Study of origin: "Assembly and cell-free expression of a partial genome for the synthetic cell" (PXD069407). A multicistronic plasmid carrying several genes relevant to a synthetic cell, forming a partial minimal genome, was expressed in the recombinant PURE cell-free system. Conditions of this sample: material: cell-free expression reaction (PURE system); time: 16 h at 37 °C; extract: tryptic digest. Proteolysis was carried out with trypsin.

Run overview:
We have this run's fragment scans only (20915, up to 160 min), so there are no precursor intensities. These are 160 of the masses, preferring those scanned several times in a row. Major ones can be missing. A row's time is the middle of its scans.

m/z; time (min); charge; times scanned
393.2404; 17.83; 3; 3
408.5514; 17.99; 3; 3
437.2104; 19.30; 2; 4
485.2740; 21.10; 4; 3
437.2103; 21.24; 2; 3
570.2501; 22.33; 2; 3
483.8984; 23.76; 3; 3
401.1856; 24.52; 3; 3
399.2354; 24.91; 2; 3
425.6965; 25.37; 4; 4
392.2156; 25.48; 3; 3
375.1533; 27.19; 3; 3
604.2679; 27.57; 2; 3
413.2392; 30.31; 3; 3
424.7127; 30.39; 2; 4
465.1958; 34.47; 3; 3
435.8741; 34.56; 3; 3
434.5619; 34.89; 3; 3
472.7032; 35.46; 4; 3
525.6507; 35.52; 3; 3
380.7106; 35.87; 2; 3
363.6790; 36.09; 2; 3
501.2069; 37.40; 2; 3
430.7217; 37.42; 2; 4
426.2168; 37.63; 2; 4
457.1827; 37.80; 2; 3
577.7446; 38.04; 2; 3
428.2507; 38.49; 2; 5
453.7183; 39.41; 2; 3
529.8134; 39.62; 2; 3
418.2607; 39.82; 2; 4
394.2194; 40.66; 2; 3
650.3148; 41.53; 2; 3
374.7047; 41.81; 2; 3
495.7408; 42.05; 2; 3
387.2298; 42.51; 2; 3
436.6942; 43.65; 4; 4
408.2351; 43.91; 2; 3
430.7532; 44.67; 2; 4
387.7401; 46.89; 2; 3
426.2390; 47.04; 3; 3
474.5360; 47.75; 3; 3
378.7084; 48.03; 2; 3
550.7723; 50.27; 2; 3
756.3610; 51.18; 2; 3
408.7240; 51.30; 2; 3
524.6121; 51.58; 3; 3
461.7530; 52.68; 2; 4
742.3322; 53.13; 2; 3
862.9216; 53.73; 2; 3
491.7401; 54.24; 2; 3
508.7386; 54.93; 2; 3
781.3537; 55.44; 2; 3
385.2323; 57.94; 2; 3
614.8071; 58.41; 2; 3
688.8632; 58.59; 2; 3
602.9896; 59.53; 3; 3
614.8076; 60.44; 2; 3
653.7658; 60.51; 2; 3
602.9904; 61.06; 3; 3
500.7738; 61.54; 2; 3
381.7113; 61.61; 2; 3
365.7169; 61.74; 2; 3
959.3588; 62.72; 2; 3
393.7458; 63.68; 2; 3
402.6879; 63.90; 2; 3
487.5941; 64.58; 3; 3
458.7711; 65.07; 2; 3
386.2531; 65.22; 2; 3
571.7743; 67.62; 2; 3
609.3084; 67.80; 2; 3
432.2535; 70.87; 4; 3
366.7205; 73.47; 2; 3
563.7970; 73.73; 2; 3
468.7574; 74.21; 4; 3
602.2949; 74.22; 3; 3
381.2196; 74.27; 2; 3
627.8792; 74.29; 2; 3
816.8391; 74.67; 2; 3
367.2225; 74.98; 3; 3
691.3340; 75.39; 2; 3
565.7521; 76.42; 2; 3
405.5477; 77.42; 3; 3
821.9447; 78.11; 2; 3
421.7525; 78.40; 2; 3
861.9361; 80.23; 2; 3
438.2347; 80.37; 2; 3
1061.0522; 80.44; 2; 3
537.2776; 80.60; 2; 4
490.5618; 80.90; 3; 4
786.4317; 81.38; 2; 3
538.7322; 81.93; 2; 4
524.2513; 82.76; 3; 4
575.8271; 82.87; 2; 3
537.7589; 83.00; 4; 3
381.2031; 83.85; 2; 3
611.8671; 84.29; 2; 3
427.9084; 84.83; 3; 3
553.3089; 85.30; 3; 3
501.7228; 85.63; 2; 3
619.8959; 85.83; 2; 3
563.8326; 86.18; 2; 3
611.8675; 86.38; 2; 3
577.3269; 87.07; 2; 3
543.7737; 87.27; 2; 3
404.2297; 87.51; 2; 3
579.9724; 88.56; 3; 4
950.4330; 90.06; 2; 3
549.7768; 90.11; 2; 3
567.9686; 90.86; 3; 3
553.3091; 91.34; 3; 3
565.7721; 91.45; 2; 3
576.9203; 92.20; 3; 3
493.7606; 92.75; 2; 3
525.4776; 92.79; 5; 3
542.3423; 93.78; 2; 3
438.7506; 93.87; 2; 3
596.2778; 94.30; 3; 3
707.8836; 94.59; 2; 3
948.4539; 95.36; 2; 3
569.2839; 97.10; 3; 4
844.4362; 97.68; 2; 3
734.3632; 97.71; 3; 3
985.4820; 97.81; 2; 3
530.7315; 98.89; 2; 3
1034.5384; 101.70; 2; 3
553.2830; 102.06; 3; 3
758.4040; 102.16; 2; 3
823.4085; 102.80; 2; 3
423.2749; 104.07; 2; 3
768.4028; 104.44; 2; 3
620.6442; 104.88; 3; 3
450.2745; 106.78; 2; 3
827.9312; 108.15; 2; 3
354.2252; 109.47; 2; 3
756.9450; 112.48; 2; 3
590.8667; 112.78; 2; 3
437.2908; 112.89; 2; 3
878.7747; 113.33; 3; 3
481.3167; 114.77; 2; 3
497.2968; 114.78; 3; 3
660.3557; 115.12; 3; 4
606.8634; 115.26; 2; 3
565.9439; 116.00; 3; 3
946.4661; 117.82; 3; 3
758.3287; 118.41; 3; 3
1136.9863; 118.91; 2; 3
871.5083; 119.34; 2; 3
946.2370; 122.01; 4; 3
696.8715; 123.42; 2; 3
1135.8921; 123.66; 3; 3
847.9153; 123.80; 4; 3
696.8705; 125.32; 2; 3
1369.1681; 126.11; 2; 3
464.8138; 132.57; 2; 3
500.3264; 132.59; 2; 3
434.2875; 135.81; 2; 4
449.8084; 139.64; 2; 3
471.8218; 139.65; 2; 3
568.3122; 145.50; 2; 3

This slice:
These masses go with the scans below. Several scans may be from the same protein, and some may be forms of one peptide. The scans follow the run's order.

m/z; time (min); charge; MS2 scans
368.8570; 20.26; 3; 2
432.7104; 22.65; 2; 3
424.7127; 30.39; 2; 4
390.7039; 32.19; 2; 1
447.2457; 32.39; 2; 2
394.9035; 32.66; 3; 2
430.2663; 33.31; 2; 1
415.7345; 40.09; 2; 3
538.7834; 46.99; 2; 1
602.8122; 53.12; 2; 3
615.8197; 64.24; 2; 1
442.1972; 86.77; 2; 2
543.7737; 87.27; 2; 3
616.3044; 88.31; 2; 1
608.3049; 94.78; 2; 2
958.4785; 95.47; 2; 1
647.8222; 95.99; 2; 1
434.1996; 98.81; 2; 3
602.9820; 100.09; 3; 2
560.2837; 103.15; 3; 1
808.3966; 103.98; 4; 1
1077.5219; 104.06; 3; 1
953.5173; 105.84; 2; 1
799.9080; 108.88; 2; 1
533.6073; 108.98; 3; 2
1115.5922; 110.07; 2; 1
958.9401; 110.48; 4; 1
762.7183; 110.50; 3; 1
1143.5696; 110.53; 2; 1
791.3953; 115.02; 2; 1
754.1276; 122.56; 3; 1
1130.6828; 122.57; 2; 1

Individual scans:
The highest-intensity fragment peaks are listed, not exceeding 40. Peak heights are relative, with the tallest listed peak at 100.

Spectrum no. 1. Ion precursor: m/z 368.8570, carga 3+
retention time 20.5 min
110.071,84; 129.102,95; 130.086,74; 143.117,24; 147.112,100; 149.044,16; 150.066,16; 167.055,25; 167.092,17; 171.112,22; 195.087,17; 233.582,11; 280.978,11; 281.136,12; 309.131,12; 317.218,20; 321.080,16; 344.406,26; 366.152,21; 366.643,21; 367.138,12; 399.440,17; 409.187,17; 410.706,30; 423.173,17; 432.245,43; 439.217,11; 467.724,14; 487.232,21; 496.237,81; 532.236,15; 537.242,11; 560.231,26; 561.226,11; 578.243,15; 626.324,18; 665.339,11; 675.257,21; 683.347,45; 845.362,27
Fragment assignments: 147.112 = y1 +K, 317.218 = y3 +GL, 432.245 = y4 +N[Deamidated], 626.324 = y6 +GH, 683.347 = y7 +G, 410.706 = y8++ +H, 439.217 = y9++ +G, 467.724 = y10++ +G, 496.237 = y11++ +G, 171.112 = b2 +LG, 845.362 = b10, 129.102 = y1-H2O, 130.086 = y1-NH3, 143.117 = a2, 167.092 = internal GH-CO, 195.087 = internal GH, 309.131 = internal GGGH, 367.138 = internal GGHN[Deamidated], 110.071 = imm H
Putative IDs:
1. LGGGHGGHN[Deamidated]GLK [almost certain]

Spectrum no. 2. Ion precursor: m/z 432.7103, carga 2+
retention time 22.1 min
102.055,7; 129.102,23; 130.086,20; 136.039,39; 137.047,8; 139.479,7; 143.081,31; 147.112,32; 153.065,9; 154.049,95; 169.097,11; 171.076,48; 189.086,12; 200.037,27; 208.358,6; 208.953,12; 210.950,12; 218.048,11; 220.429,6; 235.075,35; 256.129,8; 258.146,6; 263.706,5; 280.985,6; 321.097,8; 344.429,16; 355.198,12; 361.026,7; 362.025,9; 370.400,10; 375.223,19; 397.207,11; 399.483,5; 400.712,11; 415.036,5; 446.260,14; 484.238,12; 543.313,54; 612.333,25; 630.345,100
Fragment assignments: 147.112 = y1 +K, 375.223 = y3 +VE, 446.260 = y4 +A, 543.313 = y5 +P, 630.345 = y6 +S, 235.075 = b2 +SM[Oxidation], 129.102 = y1-H2O, 130.086 = y1-NH3, 258.146 = y2-H2O, 612.333 = y6-H2O, 171.076 = b2-CH4SO, 400.712 = parent-CH4SO++, 256.129 = internal SPA, 355.198 = internal SPAV, 397.207 = internal PAVE, 102.055 = imm E
Putative IDs:
1. SM[Oxidation]SPAVEK [almost certain]

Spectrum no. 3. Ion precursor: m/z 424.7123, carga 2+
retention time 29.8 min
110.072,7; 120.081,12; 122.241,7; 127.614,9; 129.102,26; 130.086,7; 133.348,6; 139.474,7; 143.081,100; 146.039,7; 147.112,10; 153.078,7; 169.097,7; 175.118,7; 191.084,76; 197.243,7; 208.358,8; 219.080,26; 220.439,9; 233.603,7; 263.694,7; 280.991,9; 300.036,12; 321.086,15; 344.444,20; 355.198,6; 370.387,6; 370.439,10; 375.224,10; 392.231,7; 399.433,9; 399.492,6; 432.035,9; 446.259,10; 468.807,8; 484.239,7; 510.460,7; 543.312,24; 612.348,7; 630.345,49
Against scan 2, this peptide measures about 16.00 Da lighter. The peaks in common include that scan's y1, y3, y4, y5 and y6. Shifted by that mass: that scan's b2 to 219.080.
Fragment assignments: 147.112 = y1 +K, 375.224 = y3 +VE, 446.259 = y4 +A, 543.312 = y5 +P, 630.345 = y6 +S, 219.080 = b2 +SM, 129.102 = y1-H2O, 130.086 = y1-NH3, 191.084 = a2, 355.198 = internal SPAV
Putative IDs:
1. SMSPAVEK [almost certain]

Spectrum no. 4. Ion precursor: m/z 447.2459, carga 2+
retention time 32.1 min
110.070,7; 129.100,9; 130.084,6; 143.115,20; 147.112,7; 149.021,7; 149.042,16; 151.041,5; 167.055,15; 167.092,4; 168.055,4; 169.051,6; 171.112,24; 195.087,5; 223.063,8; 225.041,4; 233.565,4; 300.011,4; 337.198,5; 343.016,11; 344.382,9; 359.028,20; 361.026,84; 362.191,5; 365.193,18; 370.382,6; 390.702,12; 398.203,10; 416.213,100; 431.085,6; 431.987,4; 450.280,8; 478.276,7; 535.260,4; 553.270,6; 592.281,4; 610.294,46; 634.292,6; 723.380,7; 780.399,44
Fragment assignments: 147.112 = y1 +K, 416.213 = y4 +PGD, 553.270 = y5 +H, 610.294 = y6 +G, 723.380 = y7 +I, 362.191 = y7++, 780.399 = y8 +G, 390.702 = y8++, 171.112 = b2 +IG, 478.276 = b5 +IGH, 130.084 = y1-NH3, 398.203 = y4-H2O, 535.260 = y5-H2O, 592.281 = y6-H2O, 450.280 = a5, 167.092 = internal GH-CO, 195.087 = internal GH, 365.193 = internal GIGH, 110.070 = imm H
Putative IDs:
1. IGIGHPGDK [almost certain]

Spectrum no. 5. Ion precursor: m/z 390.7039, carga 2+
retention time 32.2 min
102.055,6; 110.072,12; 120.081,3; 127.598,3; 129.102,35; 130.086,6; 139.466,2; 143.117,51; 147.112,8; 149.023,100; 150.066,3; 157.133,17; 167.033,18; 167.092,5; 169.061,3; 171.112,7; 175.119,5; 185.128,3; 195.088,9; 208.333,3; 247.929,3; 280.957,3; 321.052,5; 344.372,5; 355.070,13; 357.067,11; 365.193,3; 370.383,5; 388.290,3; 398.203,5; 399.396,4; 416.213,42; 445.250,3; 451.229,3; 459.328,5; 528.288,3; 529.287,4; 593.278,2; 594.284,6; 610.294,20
Fragment assignments: nothing assigned
Putative IDs: unassigned

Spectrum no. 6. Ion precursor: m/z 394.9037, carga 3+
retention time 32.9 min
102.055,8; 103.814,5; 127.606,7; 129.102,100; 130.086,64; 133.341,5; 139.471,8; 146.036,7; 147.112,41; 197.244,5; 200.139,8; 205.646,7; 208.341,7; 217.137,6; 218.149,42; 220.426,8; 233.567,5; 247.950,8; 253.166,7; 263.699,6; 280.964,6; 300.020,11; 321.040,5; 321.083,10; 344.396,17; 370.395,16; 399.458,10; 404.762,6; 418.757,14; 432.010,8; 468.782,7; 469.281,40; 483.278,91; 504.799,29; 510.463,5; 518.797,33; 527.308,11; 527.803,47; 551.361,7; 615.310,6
Fragment assignments: 147.112 = y1 +K, 218.149 = y2 +A, 551.361 = b5, 418.757 = b7++ +RE, 483.278 = b8++ +E, 518.797 = b9++ +A, 129.102 = y1-H2O, 130.086 = y1-NH3, 200.139 = y2-H2O, 615.310 = y5-NH3, 253.166 = b2-NH3, 102.055 = imm E
Putative IDs:
1. LRAPLREEAK [highly likely]

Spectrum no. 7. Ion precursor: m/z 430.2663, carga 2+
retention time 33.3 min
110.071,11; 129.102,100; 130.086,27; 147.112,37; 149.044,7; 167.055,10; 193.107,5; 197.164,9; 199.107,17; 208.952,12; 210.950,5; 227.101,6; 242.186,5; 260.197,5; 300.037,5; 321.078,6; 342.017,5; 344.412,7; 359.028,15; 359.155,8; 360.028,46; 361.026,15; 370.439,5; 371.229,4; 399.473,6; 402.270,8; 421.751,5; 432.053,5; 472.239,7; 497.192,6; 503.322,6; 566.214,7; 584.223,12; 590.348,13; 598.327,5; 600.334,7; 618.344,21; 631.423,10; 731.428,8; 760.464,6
Fragment assignments: 147.112 = y1 +K, 260.197 = y2 +I, 402.270 = y4 +AA, 618.344 = y6 +TD, 731.428 = y7 +L, 242.186 = b2 +KL, 600.334 = b6, 129.102 = y1-H2O, 130.086 = y1-NH3, 421.751 = parent-NH3++, 359.155 = internal TDAA
Putative IDs:
1. KLTDAAIK [almost certain]

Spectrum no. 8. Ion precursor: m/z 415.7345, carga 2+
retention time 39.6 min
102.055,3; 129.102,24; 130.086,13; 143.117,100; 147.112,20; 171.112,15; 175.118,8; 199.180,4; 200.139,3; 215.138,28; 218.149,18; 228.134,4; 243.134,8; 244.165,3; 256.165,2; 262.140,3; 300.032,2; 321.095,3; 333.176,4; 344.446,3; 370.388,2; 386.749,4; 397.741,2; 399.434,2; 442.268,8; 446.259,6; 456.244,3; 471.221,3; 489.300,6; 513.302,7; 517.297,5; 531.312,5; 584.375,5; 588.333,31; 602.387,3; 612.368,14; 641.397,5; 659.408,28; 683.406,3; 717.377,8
Fragment assignments: 147.112 = y1 +K, 262.140 = y2 +D, 333.176 = y3 +A, 446.259 = y4 +L, 517.297 = y5 +A, 588.333 = y6 +A, 717.377 = y7 +E, 243.134 = b2 +IE, 129.102 = y1-H2O, 130.086 = y1-NH3, 215.138 = a2, 256.165 = internal AAL, 102.055 = imm E
Putative IDs:
1. IEAALADK [almost certain]

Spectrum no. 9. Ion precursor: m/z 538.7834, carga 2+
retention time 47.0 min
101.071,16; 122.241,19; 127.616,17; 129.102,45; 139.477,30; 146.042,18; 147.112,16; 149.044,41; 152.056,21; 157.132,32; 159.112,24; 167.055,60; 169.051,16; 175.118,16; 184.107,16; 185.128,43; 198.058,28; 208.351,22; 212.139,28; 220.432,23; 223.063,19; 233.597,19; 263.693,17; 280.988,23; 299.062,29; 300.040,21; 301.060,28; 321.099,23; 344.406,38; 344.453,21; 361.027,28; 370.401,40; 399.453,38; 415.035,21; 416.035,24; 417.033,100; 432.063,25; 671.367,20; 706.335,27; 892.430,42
Fragment assignments: 175.118 = y1 +R, 706.335 = y6, 892.430 = y8 +SV, 185.128 = b2 +LA, 157.132 = a2
Putative IDs:
1. LASVTVEDSR [less likely]

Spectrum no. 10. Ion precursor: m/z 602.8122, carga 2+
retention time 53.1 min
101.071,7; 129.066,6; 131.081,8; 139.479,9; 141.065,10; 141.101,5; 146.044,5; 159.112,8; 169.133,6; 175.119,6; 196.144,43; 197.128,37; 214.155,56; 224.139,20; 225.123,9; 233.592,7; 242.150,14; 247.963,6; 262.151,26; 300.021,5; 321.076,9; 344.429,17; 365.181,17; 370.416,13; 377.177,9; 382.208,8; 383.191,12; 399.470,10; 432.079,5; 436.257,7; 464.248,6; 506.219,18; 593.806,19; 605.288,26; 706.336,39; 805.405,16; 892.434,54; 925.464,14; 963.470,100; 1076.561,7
Fragment assignments: 175.119 = y1 +R, 262.151 = y2 +S, 377.177 = y3 +D, 506.219 = y4 +E, 605.288 = y5 +V, 706.336 = y6 +T, 805.405 = y7 +V, 892.434 = y8 +S, 963.470 = y9 +A, 1076.561 = y10 +L, 242.150 = b2 +QL, 224.139 = b2-H2O, 225.123 = b2-NH3, 382.208 = b4-H2O, 383.191 = b4-NH3, 925.464 = b9-H2O, 101.071 = a1, 214.155 = a2, 593.806 = parent-H2O++
Putative IDs:
1. QLASVTVEDSR [almost certain]

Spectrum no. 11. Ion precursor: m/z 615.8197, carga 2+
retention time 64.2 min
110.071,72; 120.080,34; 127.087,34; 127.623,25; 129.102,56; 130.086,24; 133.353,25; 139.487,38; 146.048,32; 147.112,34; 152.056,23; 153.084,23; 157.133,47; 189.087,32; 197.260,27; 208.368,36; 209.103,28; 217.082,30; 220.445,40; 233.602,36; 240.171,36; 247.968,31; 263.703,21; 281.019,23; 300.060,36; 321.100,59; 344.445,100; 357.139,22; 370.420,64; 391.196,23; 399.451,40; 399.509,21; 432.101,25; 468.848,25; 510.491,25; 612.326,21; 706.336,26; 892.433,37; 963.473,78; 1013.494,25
Fragment assignments: 706.336 = y6, 892.433 = y8 +SV, 963.473 = y9 +A, 127.087 = a1, 240.171 = a2
Putative IDs:
1. [Delta:H(2)C(2)]-QLASVTVEDSR [less likely]

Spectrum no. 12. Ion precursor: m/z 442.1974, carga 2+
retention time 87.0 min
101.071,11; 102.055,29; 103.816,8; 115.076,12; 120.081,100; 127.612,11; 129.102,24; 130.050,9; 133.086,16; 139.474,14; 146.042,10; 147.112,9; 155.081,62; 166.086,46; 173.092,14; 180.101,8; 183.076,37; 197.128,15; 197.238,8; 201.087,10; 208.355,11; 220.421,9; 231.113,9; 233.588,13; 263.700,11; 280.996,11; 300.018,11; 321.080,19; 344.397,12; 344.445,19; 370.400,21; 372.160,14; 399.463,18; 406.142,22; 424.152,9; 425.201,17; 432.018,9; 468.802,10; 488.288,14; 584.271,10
Fragment assignments: 166.086 = y1 +F, 201.087 = b2 +EA, 424.152 = y3-NH3, 183.076 = b2-H2O, 425.201 = b4-H2O, 102.055 = a1, 173.092 = a2, 101.071 = imm Q, 120.081 = imm F
Putative IDs:
1. EAELM[Oxidation]QF [highly likely]

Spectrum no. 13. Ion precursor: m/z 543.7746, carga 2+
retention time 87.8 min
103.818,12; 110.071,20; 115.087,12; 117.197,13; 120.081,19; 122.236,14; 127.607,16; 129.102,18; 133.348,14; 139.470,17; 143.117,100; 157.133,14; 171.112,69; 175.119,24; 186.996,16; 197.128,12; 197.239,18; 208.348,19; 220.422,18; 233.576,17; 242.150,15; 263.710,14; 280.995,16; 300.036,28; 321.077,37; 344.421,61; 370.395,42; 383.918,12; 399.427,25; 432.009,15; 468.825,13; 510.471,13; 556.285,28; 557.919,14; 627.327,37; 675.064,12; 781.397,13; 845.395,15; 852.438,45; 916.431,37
Fragment assignments: 175.119 = y1 +R, 556.285 = y4 +SFF, 627.327 = y5 +A, 845.395 = y7 +AM[Oxidation], 916.431 = y8 +A, 171.112 = b2 +AV, 242.150 = b3 +A, 781.397 = y7-CH4SO, 852.438 = y8-CH4SO, 143.117 = a2, 120.081 = imm F
Putative IDs:
1. AVAAM[Oxidation]ASFFR [almost certain]

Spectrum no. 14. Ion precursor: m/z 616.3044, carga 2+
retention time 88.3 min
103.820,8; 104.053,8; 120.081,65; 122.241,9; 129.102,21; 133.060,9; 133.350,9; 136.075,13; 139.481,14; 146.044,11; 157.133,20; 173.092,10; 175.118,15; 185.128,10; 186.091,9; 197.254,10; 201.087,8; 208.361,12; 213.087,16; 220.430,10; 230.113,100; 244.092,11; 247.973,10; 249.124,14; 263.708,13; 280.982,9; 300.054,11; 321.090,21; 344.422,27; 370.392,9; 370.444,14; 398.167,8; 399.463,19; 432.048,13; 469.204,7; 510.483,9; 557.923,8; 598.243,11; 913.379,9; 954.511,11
Fragment assignments: 133.060 = y1 +N, 230.113 = y2 +P, 185.128 = b2 +AI, 213.087 = y2-NH3, 157.133 = a2, 104.053 = imm M
Putative IDs:
1. AIM[Oxidation]ASDLGLNPN [about even]

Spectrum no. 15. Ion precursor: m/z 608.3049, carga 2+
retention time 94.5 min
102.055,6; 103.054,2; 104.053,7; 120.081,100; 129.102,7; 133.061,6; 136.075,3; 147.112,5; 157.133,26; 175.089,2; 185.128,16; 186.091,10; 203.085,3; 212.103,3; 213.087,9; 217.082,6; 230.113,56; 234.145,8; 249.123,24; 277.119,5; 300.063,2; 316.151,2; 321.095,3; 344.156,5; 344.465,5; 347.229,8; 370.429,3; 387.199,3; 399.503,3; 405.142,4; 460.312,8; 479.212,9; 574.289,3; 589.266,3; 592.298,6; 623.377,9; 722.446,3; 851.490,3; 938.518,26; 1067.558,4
Fragment assignments: 133.061 = y1 +N, 230.113 = y2 +P, 344.156 = y3 +N, 185.128 = b2 +AI, 589.266 = b6, 212.103 = y2-H2O, 213.087 = y2-NH3, 157.133 = a2, 316.151 = internal SDL, 405.142 = internal MASD, 104.053 = imm M
Putative IDs:
1. AIMASDLGLNPN [almost certain]

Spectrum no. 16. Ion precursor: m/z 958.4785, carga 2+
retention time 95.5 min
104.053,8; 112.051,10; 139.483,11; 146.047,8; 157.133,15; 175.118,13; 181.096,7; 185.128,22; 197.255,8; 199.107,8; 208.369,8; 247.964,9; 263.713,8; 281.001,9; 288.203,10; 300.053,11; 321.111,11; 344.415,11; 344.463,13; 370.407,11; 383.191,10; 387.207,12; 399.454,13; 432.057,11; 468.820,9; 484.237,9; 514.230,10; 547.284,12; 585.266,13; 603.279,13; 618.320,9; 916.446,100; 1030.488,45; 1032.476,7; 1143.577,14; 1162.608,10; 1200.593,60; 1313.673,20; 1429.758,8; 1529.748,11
Fragment assignments: nothing assigned
Putative IDs: not identified

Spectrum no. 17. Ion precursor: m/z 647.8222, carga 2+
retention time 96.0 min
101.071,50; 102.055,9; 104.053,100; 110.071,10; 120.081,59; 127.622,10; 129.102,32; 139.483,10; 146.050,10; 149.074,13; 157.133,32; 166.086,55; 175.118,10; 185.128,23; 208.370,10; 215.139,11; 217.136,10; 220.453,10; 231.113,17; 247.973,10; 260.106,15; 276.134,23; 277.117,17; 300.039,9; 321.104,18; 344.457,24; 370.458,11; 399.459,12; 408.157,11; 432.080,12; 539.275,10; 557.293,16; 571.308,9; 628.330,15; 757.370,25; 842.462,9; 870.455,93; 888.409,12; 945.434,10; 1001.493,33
Fragment assignments: 166.086 = y1 +F, 185.128 = b2 +LA, 557.293 = b5 +DKE, 628.330 = b6 +A, 757.370 = b7 +E, 870.455 = b8 +L, 1001.493 = b9 +M, 276.134 = y2-H2O, 277.117 = y2-NH3, 408.157 = y3-NH3, 539.275 = b5-H2O, 157.133 = a2, 842.462 = a8, 260.106 = internal MQ, 101.071 = imm Q, 102.055 = imm E, 104.053 = imm M, 120.081 = imm F
Putative IDs:
1. LADKEAELMQF [almost certain]

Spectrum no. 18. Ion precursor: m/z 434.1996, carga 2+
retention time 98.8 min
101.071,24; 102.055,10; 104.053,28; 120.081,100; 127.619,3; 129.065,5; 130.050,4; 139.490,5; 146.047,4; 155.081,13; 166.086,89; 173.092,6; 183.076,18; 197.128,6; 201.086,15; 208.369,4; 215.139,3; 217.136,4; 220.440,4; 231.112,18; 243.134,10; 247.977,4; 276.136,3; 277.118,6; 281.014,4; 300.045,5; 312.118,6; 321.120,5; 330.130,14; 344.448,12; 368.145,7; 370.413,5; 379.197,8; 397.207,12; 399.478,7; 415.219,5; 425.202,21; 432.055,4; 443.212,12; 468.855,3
Against scan 17, this peptide measures about 427.25 Da lighter. Shared peaks include that scan's y1. Shifted by that mass: scan 17's b6 to 201.086 (b2 here), b7 to 330.130 (b3 here), b8 to 443.212 (b4 here).
Fragment assignments: 166.086 = y1 +F, 201.086 = b2 +EA, 330.130 = b3 +E, 443.212 = b4 +L, 276.136 = y2-H2O, 277.118 = y2-NH3, 183.076 = b2-H2O, 312.118 = b3-H2O, 102.055 = a1, 173.092 = a2, 415.219 = a4, 425.202 = parent-H2O++, 215.139 = internal EL-CO, 243.134 = internal EL, 101.071 = imm Q, 104.053 = imm M, 120.081 = imm F
Putative IDs:
1. EAELMQF [almost certain]

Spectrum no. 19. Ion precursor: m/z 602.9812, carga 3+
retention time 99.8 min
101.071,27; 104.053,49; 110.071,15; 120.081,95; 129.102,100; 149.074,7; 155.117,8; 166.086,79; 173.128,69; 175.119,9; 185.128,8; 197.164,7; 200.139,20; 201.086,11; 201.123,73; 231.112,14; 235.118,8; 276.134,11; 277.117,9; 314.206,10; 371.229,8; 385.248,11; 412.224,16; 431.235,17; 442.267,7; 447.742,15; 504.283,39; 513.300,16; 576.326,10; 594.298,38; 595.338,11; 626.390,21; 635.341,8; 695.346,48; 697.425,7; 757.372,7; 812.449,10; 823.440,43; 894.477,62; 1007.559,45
Fragment assignments: 166.086 = y1 +F, 371.229 = b3 +KIE, 442.267 = b4 +A, 513.300 = b5 +A, 626.390 = b6 +L, 697.425 = b7 +A, 812.449 = b8 +D, 635.341 = b12++, 276.134 = y2-H2O, 277.117 = y2-NH3, 101.071 = imm Q, 104.053 = imm M, 120.081 = imm F
Putative IDs:
1. KIEAALADKEAELMQF [almost certain]

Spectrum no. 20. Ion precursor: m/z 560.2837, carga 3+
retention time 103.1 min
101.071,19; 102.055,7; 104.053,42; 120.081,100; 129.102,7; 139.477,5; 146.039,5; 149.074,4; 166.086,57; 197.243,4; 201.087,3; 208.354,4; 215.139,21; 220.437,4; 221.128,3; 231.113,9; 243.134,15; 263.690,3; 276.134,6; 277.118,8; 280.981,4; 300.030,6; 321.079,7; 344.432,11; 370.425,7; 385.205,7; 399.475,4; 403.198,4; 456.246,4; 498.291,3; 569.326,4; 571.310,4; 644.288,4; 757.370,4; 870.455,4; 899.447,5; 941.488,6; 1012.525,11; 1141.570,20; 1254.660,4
Against scan 19, this peptide measures about 128.09 Da lighter. Recurring here: that scan's y1. Shifted by that mass: that scan's b3 to 243.134 (b2 here), b5 to 385.205 (b4 here), b6 to 498.291 (b5 here), b7 to 569.326 (b6 here).
Fragment assignments: 166.086 = y1 +F, 243.134 = b2 +IE, 385.205 = b4 +AA, 498.291 = b5 +L, 569.326 = b6 +A, 941.488 = b9 +DKE, 1012.525 = b10 +A, 1141.570 = b11 +E, 1254.660 = b12 +L, 757.370 = b14++ +MQ, 276.134 = y2-H2O, 277.118 = y2-NH3, 215.139 = a2, 201.087 = internal EA, 101.071 = imm Q, 102.055 = imm E, 104.053 = imm M, 120.081 = imm F
Putative IDs:
1. IEAALADKEAELMQF [almost certain]

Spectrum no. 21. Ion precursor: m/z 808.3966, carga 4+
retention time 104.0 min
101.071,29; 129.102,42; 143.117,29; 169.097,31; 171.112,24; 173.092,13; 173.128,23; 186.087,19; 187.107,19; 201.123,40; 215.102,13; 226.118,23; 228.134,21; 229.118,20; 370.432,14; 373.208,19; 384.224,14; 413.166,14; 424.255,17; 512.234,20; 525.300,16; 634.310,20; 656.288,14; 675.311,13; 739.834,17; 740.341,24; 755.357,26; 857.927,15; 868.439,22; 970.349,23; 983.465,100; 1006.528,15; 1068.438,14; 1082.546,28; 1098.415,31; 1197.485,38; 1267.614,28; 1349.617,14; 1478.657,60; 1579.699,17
Fragment assignments: 970.349 = y6, 1098.415 = y7 +Q, 1197.485 = y8 +V, 1478.657 = y11 +PAI, 739.834 = y11++, 1579.699 = y12 +T, 656.288 = b6, 755.357 = b7 +V, 868.439 = b8 +L, 983.465 = b9 +D, 1267.614 = b12 +VQG, 634.310 = b12++, 129.102 = y1-H2O, 226.118 = b2-H2O, 143.117 = internal AV-CO, 169.097 = internal PA, 171.112 = internal AV, 173.092 = internal AT, 173.128 = internal TV-CO, 186.087 = internal QG, 187.107 = internal DV-CO, 201.123 = internal TV, 215.102 = internal DV, 228.134 = internal VQ, 229.118 = internal LD, 373.208 = internal ATVT, 413.166 = internal PEDA, 512.234 = internal PEDAV, 101.071 = imm Q, 740.341 = y11++ isotope
Putative IDs:
1. DKPEDAVLDVQGIATVTPAIVQAC[Glutathione]TQDK [less likely]

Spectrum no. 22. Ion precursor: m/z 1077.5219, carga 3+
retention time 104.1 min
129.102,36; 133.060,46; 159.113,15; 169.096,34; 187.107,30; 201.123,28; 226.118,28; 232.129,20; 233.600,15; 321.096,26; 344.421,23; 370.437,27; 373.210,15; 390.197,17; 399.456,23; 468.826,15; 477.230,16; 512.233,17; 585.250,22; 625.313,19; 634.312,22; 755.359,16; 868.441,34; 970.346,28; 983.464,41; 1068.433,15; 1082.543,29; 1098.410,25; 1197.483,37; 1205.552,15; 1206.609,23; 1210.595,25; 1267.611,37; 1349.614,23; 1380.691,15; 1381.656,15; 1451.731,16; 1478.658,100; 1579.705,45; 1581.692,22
Fragment assignments: 390.197 = y3 +QDK, 970.346 = y6 +AC[Glutathione]T, 1098.410 = y7 +Q, 1197.483 = y8 +V, 1478.658 = y11 +PAI, 1579.705 = y12 +T, 585.250 = b5, 755.359 = b7 +AV, 868.441 = b8 +L, 983.464 = b9 +D, 1082.543 = b10 +V, 1210.595 = b11 +Q, 1267.611 = b12 +G, 634.312 = b12++, 1380.691 = b13 +I, 1451.731 = b14 +A, 129.102 = y1-H2O, 226.118 = b2-H2O, 625.313 = b12-H2O++, 169.096 = internal PA, 201.123 = internal TV, 373.210 = internal ATVT, 512.233 = internal PEDAV
Putative IDs:
1. DKPEDAVLDVQGIATVTPAIVQAC[Glutathione]TQDK [highly likely]

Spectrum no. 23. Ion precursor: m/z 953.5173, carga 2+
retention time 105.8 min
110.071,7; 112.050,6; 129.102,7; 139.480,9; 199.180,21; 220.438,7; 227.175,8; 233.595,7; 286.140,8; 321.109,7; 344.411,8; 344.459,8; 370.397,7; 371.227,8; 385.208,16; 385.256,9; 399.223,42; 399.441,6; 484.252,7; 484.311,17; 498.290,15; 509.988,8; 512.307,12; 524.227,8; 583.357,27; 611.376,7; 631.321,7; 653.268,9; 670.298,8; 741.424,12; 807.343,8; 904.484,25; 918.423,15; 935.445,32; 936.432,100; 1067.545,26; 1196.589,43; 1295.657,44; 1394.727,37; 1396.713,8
Fragment assignments: 385.256 = y3 +PLR, 583.357 = y5 +PT, 741.424 = y7 +GT, 904.484 = y8 +Y, 1067.545 = y9 +Y, 1196.589 = y10 +E, 1295.657 = y11 +V, 1394.727 = y12 +V, 227.175 = b2 +LL, 399.223 = b4 +DG, 512.307 = b5 +I, 611.376 = b6 +V, 199.180 = a2, 371.227 = a4, 484.311 = a5, 286.140 = internal LDG, 385.208 = internal DGIV
Putative IDs:
1. LLDGIVVEYYGTPTPLR [almost certain]

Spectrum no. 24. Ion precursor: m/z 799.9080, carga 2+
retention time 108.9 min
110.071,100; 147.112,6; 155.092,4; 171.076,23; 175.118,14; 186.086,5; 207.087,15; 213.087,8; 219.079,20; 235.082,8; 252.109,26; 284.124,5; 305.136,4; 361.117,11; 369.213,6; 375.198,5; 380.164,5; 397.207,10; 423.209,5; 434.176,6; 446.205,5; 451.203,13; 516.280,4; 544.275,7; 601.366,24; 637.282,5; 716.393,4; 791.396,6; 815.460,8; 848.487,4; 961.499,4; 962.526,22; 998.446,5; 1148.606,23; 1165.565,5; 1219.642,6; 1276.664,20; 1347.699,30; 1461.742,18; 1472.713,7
Fragment assignments: 175.118 = y1 +R, 375.198 = y3 +AE, 601.366 = y5 +LL, 716.393 = y6 +D, 815.460 = y7 +V, 962.526 = y8 +F, 1148.606 = y9 +W, 1219.642 = y10 +A, 1276.664 = y11 +G, 1347.699 = y12 +A, 1461.742 = y13 +N, 252.109 = b2 +HN, 380.164 = b4 +AG, 451.203 = b5 +A, 637.282 = b6 +W, 998.446 = b9 +FVD, 235.082 = b2-NH3, 305.136 = b3-H2O, 434.176 = b5-NH3, 423.209 = a5, 791.396 = parent-NH3++, 186.086 = internal NA, 110.071 = imm H
Putative IDs:
1. HNAGAWFVDLLAER [almost certain]

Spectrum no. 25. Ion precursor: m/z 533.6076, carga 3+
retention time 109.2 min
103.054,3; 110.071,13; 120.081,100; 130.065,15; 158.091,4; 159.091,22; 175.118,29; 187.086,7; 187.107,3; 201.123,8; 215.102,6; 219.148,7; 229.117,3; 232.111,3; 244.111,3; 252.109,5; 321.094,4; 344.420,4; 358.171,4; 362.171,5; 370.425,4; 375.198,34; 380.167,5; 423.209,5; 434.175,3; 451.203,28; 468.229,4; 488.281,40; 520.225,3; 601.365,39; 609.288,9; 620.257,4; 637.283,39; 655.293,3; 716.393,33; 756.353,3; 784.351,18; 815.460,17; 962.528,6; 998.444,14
The same neutral mass as scan 24, in a different charge state and at about the same time. The peaks in common include that scan's b6, b9, y1, y3, y5, y6, y7 and y8.
Fragment assignments: 175.118 = y1 +R, 375.198 = y3 +AE, 488.281 = y4 +L, 601.365 = y5 +L, 716.393 = y6 +D, 815.460 = y7 +V, 962.528 = y8 +F, 252.109 = b2 +HN, 380.167 = b4 +AG, 451.203 = b5 +A, 637.283 = b6 +W, 784.351 = b7 +F, 998.444 = b9 +VD, 158.091 = y1-NH3, 358.171 = y3-NH3, 434.175 = b5-NH3, 620.257 = b6-NH3, 423.209 = a5, 609.288 = a6, 756.353 = a7, 187.107 = internal VD-CO, 201.123 = internal DL-CO, 215.102 = internal VD, 229.117 = internal DL, 362.171 = internal FVD, 110.071 = imm H, 120.081 = imm F, 159.091 = imm W
Putative IDs:
1. HNAGAWFVDLLAER [almost certain]

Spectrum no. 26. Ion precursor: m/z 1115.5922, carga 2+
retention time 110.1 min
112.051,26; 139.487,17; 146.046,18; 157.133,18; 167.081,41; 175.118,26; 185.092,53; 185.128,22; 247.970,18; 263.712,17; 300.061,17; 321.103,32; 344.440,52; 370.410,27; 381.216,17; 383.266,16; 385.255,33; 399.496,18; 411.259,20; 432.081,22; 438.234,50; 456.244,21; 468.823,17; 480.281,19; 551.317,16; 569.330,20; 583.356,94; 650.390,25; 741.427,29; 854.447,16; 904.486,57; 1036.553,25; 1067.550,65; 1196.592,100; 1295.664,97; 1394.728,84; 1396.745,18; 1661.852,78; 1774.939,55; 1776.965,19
Relative to scan 23, the neutral mass is about 324.15 Da heavier. Recurring here: that scan's y3, y5, y7, y8, y9, y10, y11 and y12.
Fragment assignments: 175.118 = y1 +R, 385.255 = y3 +PL, 583.356 = y5 +PT, 741.427 = y7 +GT, 904.486 = y8 +Y, 1067.550 = y9 +Y, 1196.592 = y10 +E, 1295.664 = y11 +V, 1394.728 = y12 +V, 1661.852 = y15 +D[Dehydrated]GI, 1774.939 = y16 +L, 1036.553 = y19++ +PSL, 456.244 = b5, 569.330 = b6 +L, 438.234 = b5-H2O, 551.317 = b6-H2O, 167.081 = internal SP-H2O, 185.092 = internal SP, 411.259 = internal PSLL
Putative IDs:
1. ASPSLLD[Dehydrated]GIVVEYYGTPTPLR [highly likely]

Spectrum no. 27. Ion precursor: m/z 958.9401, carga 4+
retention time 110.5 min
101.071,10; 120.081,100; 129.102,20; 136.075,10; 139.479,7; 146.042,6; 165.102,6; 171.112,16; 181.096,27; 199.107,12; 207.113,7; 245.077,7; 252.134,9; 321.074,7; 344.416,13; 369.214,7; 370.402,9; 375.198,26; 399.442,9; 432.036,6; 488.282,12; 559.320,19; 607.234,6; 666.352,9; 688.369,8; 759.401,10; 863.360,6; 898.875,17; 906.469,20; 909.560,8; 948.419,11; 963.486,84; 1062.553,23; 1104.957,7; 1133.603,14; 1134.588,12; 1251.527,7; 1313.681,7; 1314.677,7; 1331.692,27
Fragment assignments: 375.198 = y3 +NNK, 488.282 = y4 +L, 559.320 = y5 +A, 688.369 = y6 +E, 759.401 = y7 +A, 906.469 = y8 +F, 963.486 = y9 +G, 1062.553 = y10 +V, 1133.603 = y11 +A, 1331.692 = y13 +PT, 666.352 = y13++, 863.360 = b12++, 898.875 = b13++ +A, 948.419 = b14++ +V, 1251.527 = b19++, 129.102 = y1-H2O, 1313.681 = y13-H2O, 1314.677 = y13-NH3, 1104.957 = b17-H2O++, 171.112 = internal AV, 181.096 = internal PT-H2O, 199.107 = internal PT, 245.077 = internal ED, 369.214 = internal PTAV, 101.071 = imm Q, 120.081 = imm F
Putative IDs:
1. KPVNSWTC[Glutathione]EDFLAVDESFQPTAVGFAEALNNK [less likely]

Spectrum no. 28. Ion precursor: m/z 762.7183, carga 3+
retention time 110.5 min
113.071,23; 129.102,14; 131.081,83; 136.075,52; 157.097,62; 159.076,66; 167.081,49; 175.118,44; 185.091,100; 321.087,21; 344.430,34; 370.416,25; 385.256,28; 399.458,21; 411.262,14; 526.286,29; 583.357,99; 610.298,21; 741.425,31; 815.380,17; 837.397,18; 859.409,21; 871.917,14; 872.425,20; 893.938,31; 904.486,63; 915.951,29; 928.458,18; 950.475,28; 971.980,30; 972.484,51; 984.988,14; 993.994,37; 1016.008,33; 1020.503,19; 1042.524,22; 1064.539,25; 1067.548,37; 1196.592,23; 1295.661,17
Relative to scan 26, the neutral mass is about 55.96 Da heavier. Shared peaks include scan 26's y1, y3, y5, y7, y8, y9, y10 and y11. Moved by the same mass, divided by the ion's charge: scan 26's y19++ to 1064.539.
Fragment assignments: 175.118 = y1 +R, 385.256 = y3 +PL, 583.357 = y5 +PT, 741.425 = y7 +GT, 904.486 = y8 +Y, 1067.548 = y9 +Y, 1196.592 = y10 +E, 1295.661 = y11 +V, 859.409 = y15++, 915.951 = y16++ +L, 972.484 = y17++ +L, 1016.008 = y18++ +S, 1064.539 = y19++ +P, 159.076 = b2 +AS, 131.081 = a2, 157.097 = internal SP-CO, 167.081 = internal SP-H2O, 185.091 = internal SP, 411.262 = internal PSLL, 136.075 = imm Y
Putative IDs:
1. ASPSLLDGIVVEYYGTPTPLR plus a potassium ion in place of a proton (+37.956 Da), site not determined [highly likely]

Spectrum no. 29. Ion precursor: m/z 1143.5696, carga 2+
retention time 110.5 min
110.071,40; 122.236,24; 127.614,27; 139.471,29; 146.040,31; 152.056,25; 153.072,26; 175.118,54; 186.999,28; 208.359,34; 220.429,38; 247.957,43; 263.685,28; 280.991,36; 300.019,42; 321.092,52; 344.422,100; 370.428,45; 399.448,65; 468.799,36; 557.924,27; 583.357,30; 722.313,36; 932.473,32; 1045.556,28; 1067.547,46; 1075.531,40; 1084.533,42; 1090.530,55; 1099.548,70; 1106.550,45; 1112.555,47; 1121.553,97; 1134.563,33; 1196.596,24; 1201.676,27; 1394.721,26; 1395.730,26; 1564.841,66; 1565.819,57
Fragment assignments: 175.118 = y1 +R, 583.357 = y5, 1067.547 = y9, 1196.596 = y10 +E, 1394.721 = y12 +VV, 1564.841 = y14 +GI, 722.313 = b7, 1090.530 = b11, 1099.548 = y20-NH3++, 1134.563 = parent-H2O++, 1395.730 = y12 isotope
Putative IDs:
1. ASPSLLDGIVVEYYGTPTPLR and a calcium ion in place of two protons (+37.947 Da), position not fixed by the fragments [about even]

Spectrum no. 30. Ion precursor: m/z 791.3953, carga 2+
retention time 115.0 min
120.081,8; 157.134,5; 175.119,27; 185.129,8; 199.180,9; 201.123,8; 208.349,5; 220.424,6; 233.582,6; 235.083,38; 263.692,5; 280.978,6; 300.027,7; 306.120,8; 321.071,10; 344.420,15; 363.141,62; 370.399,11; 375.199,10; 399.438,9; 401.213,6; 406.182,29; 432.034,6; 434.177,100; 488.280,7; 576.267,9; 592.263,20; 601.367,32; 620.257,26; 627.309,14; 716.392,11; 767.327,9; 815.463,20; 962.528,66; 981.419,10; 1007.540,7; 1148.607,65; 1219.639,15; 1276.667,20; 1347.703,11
Compared with scan 25, this peptide measures about 17.02 Da lighter. Shared peaks include scan 25's y1, y3, y4, y5, y6, y7 and y8. Shifted by that mass: scan 25's b2 to 235.083, b4 to 363.141, b5 to 434.177, b6 to 620.257, b7 to 767.327.
Fragment assignments: 175.119 = y1 +R, 375.199 = y3 +AE, 488.280 = y4 +L, 601.367 = y5 +L, 716.392 = y6 +D, 815.463 = y7 +V, 962.528 = y8 +F, 1148.607 = y9 +W, 1219.639 = y10 +A, 1276.667 = y11 +G, 1347.703 = y12 +A, 235.083 = b2 +HN[Ammonia-loss], 306.120 = b3 +A, 363.141 = b4 +G, 434.177 = b5 +A, 620.257 = b6 +W, 767.327 = b7 +F, 981.419 = b9 +VD, 406.182 = a5, 592.263 = a6, 157.134 = internal LA-CO, 185.129 = internal LA, 120.081 = imm F
Putative IDs:
1. HN[Ammonia-loss]AGAWFVDLLAER [more likely than not]

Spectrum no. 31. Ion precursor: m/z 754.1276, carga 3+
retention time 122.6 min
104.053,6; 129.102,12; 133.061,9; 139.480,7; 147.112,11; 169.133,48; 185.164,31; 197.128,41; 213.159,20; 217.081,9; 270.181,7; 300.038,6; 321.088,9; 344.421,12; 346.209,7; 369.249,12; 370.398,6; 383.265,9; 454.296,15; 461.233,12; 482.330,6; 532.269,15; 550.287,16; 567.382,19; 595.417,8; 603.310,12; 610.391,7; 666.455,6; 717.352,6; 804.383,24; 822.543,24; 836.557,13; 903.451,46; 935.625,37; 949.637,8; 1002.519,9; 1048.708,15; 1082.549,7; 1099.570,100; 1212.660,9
Fragment assignments: 147.112 = y1 +K, 346.209 = y3 +AQ, 461.233 = y4 +D, 532.269 = y5 +A, 603.310 = y6 +A, 717.352 = y7 +N, 804.383 = y8 +S, 903.451 = y9 +V, 1002.519 = y10 +V, 1099.570 = y11 +P, 550.287 = y11++, 1212.660 = y12 +L, 213.159 = b2 +VL, 270.181 = b3 +G, 369.249 = b4 +V, 482.330 = b5 +I, 595.417 = b6 +L, 822.543 = b9 +GGL, 935.625 = b10 +L, 1048.708 = b11 +L, 129.102 = y1-H2O, 1082.549 = y11-NH3, 185.164 = a2, 169.133 = internal PV-CO, 197.128 = internal PV, 383.265 = internal LGVI
Putative IDs:
1. VLGVILGGLLLLPVVSNAADAQK [almost certain]

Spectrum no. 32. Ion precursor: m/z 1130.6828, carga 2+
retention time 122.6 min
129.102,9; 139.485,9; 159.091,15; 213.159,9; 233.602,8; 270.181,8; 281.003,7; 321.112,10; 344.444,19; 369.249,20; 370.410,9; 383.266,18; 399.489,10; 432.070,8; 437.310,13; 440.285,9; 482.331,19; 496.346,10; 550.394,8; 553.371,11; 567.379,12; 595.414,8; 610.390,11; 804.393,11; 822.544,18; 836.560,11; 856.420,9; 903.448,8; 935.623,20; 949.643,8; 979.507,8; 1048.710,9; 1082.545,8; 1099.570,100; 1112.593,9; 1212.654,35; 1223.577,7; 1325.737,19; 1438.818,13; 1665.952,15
Same neutral mass as scan 31, at another charge and at about the same time. The peaks in common include that scan's b6, b9, b10, b11, y8, y9, y11 and y12.
Fragment assignments: 804.393 = y8, 903.448 = y9 +V, 1099.570 = y11 +PV, 1212.654 = y12 +L, 1325.737 = y13 +L, 1438.818 = y14 +L, 1665.952 = y17 +GGL, 213.159 = b2 +VL, 270.181 = b3 +G, 369.249 = b4 +V, 482.331 = b5 +I, 595.414 = b6 +L, 822.544 = b9 +GGL, 935.623 = b10 +L, 1048.710 = b11 +L, 129.102 = y1-H2O, 1082.545 = y11-NH3, 383.266 = internal LGVI, 437.310 = internal LLLP
Putative IDs:
1. VLGVILGGLLLLPVVSNAADAQK [almost certain]

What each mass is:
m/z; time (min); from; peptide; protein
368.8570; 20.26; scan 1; LGGGHGGHN[Deamidated]GLK; pth
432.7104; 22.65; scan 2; SM[Oxidation]SPAVEK; frr
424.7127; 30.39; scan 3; SMSPAVEK; frr
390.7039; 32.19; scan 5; not assigned; -
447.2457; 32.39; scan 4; IGIGHPGDK; pth
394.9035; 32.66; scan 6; LRAPLREEAK; pth
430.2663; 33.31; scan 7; KLTDAAIK; frr
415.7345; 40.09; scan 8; IEAALADK; frr
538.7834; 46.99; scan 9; LASVTVEDSR (only a guess); frr, if the peptide is right
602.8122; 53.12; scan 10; QLASVTVEDSR; frr
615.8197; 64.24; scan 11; [Delta:H(2)C(2)]-QLASVTVEDSR (only a guess); frr, if the peptide is right
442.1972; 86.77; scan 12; EAELM[Oxidation]QF; frr
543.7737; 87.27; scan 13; AVAAM[Oxidation]ASFFR; pth
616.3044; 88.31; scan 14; AIM[Oxidation]ASDLGLNPN (only a guess); frr, if the peptide is right
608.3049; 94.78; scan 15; AIMASDLGLNPN; frr
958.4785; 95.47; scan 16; not assigned; -
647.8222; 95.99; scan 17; LADKEAELMQF; frr
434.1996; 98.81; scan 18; EAELMQF; frr
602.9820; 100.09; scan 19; KIEAALADKEAELMQF; frr
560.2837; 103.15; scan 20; IEAALADKEAELMQF; frr
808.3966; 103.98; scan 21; DKPEDAVLDVQGIATVTPAIVQAC[Glutathione]TQDK (only a guess); hdeA, if the peptide is right
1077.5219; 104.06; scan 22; DKPEDAVLDVQGIATVTPAIVQAC[Glutathione]TQDK; hdeA
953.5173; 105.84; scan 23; LLDGIVVEYYGTPTPLR; frr
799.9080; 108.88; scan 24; HNAGAWFVDLLAER; pth
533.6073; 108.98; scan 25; HNAGAWFVDLLAER; pth
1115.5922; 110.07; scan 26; ASPSLLD[Dehydrated]GIVVEYYGTPTPLR; frr
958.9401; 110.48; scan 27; KPVNSWTC[Glutathione]EDFLAVDESFQPTAVGFAEALNNK (only a guess); hdeA, if the peptide is right
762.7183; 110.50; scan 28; ASPSLLDGIVVEYYGTPTPLR, carrying a potassium ion in place of a proton (+37.956 Da) at an undetermined site; frr
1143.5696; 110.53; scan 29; ASPSLLDGIVVEYYGTPTPLR + a calcium ion in place of two protons (+37.947 Da) (site open) (only a guess); frr, if the peptide is right
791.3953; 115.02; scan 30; HN[Ammonia-loss]AGAWFVDLLAER (uncertain); pth, if the peptide is right
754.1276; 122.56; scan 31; VLGVILGGLLLLPVVSNAADAQK; hdeA
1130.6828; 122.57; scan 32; VLGVILGGLLLLPVVSNAADAQK; hdeA

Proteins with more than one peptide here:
- Scans 1, 4, 6, 13, 24 and 25: 5 peptides of Peptidyl-tRNA hydrolase (pth, P0A7D3, Escherichia coli). These scans cover residues 21-44, 74-83, 107-118 and 135-143 of its 194 residues. Scan 30 may belong here too.
- Scans 2, 3, 7, 8, 10, 12, 15, 17, 18, 19, 20, 23, 26 and 28: 11 peptides of Ribosome-recycling factor (frr, P0A807, Escherichia coli). These scans cover residues 32-63, 73-92 and 162-185 of its 185 residues. Scans 9, 11, 14 and 29 may belong here too.
- Scans 22, 31 and 32: 2 peptides of Acid stress chaperone HdeA (hdeA, P0AET0, Escherichia coli). These scans cover residues 4-26 and 64-91 of its 110 residues. Scans 21 and 27 may belong here too.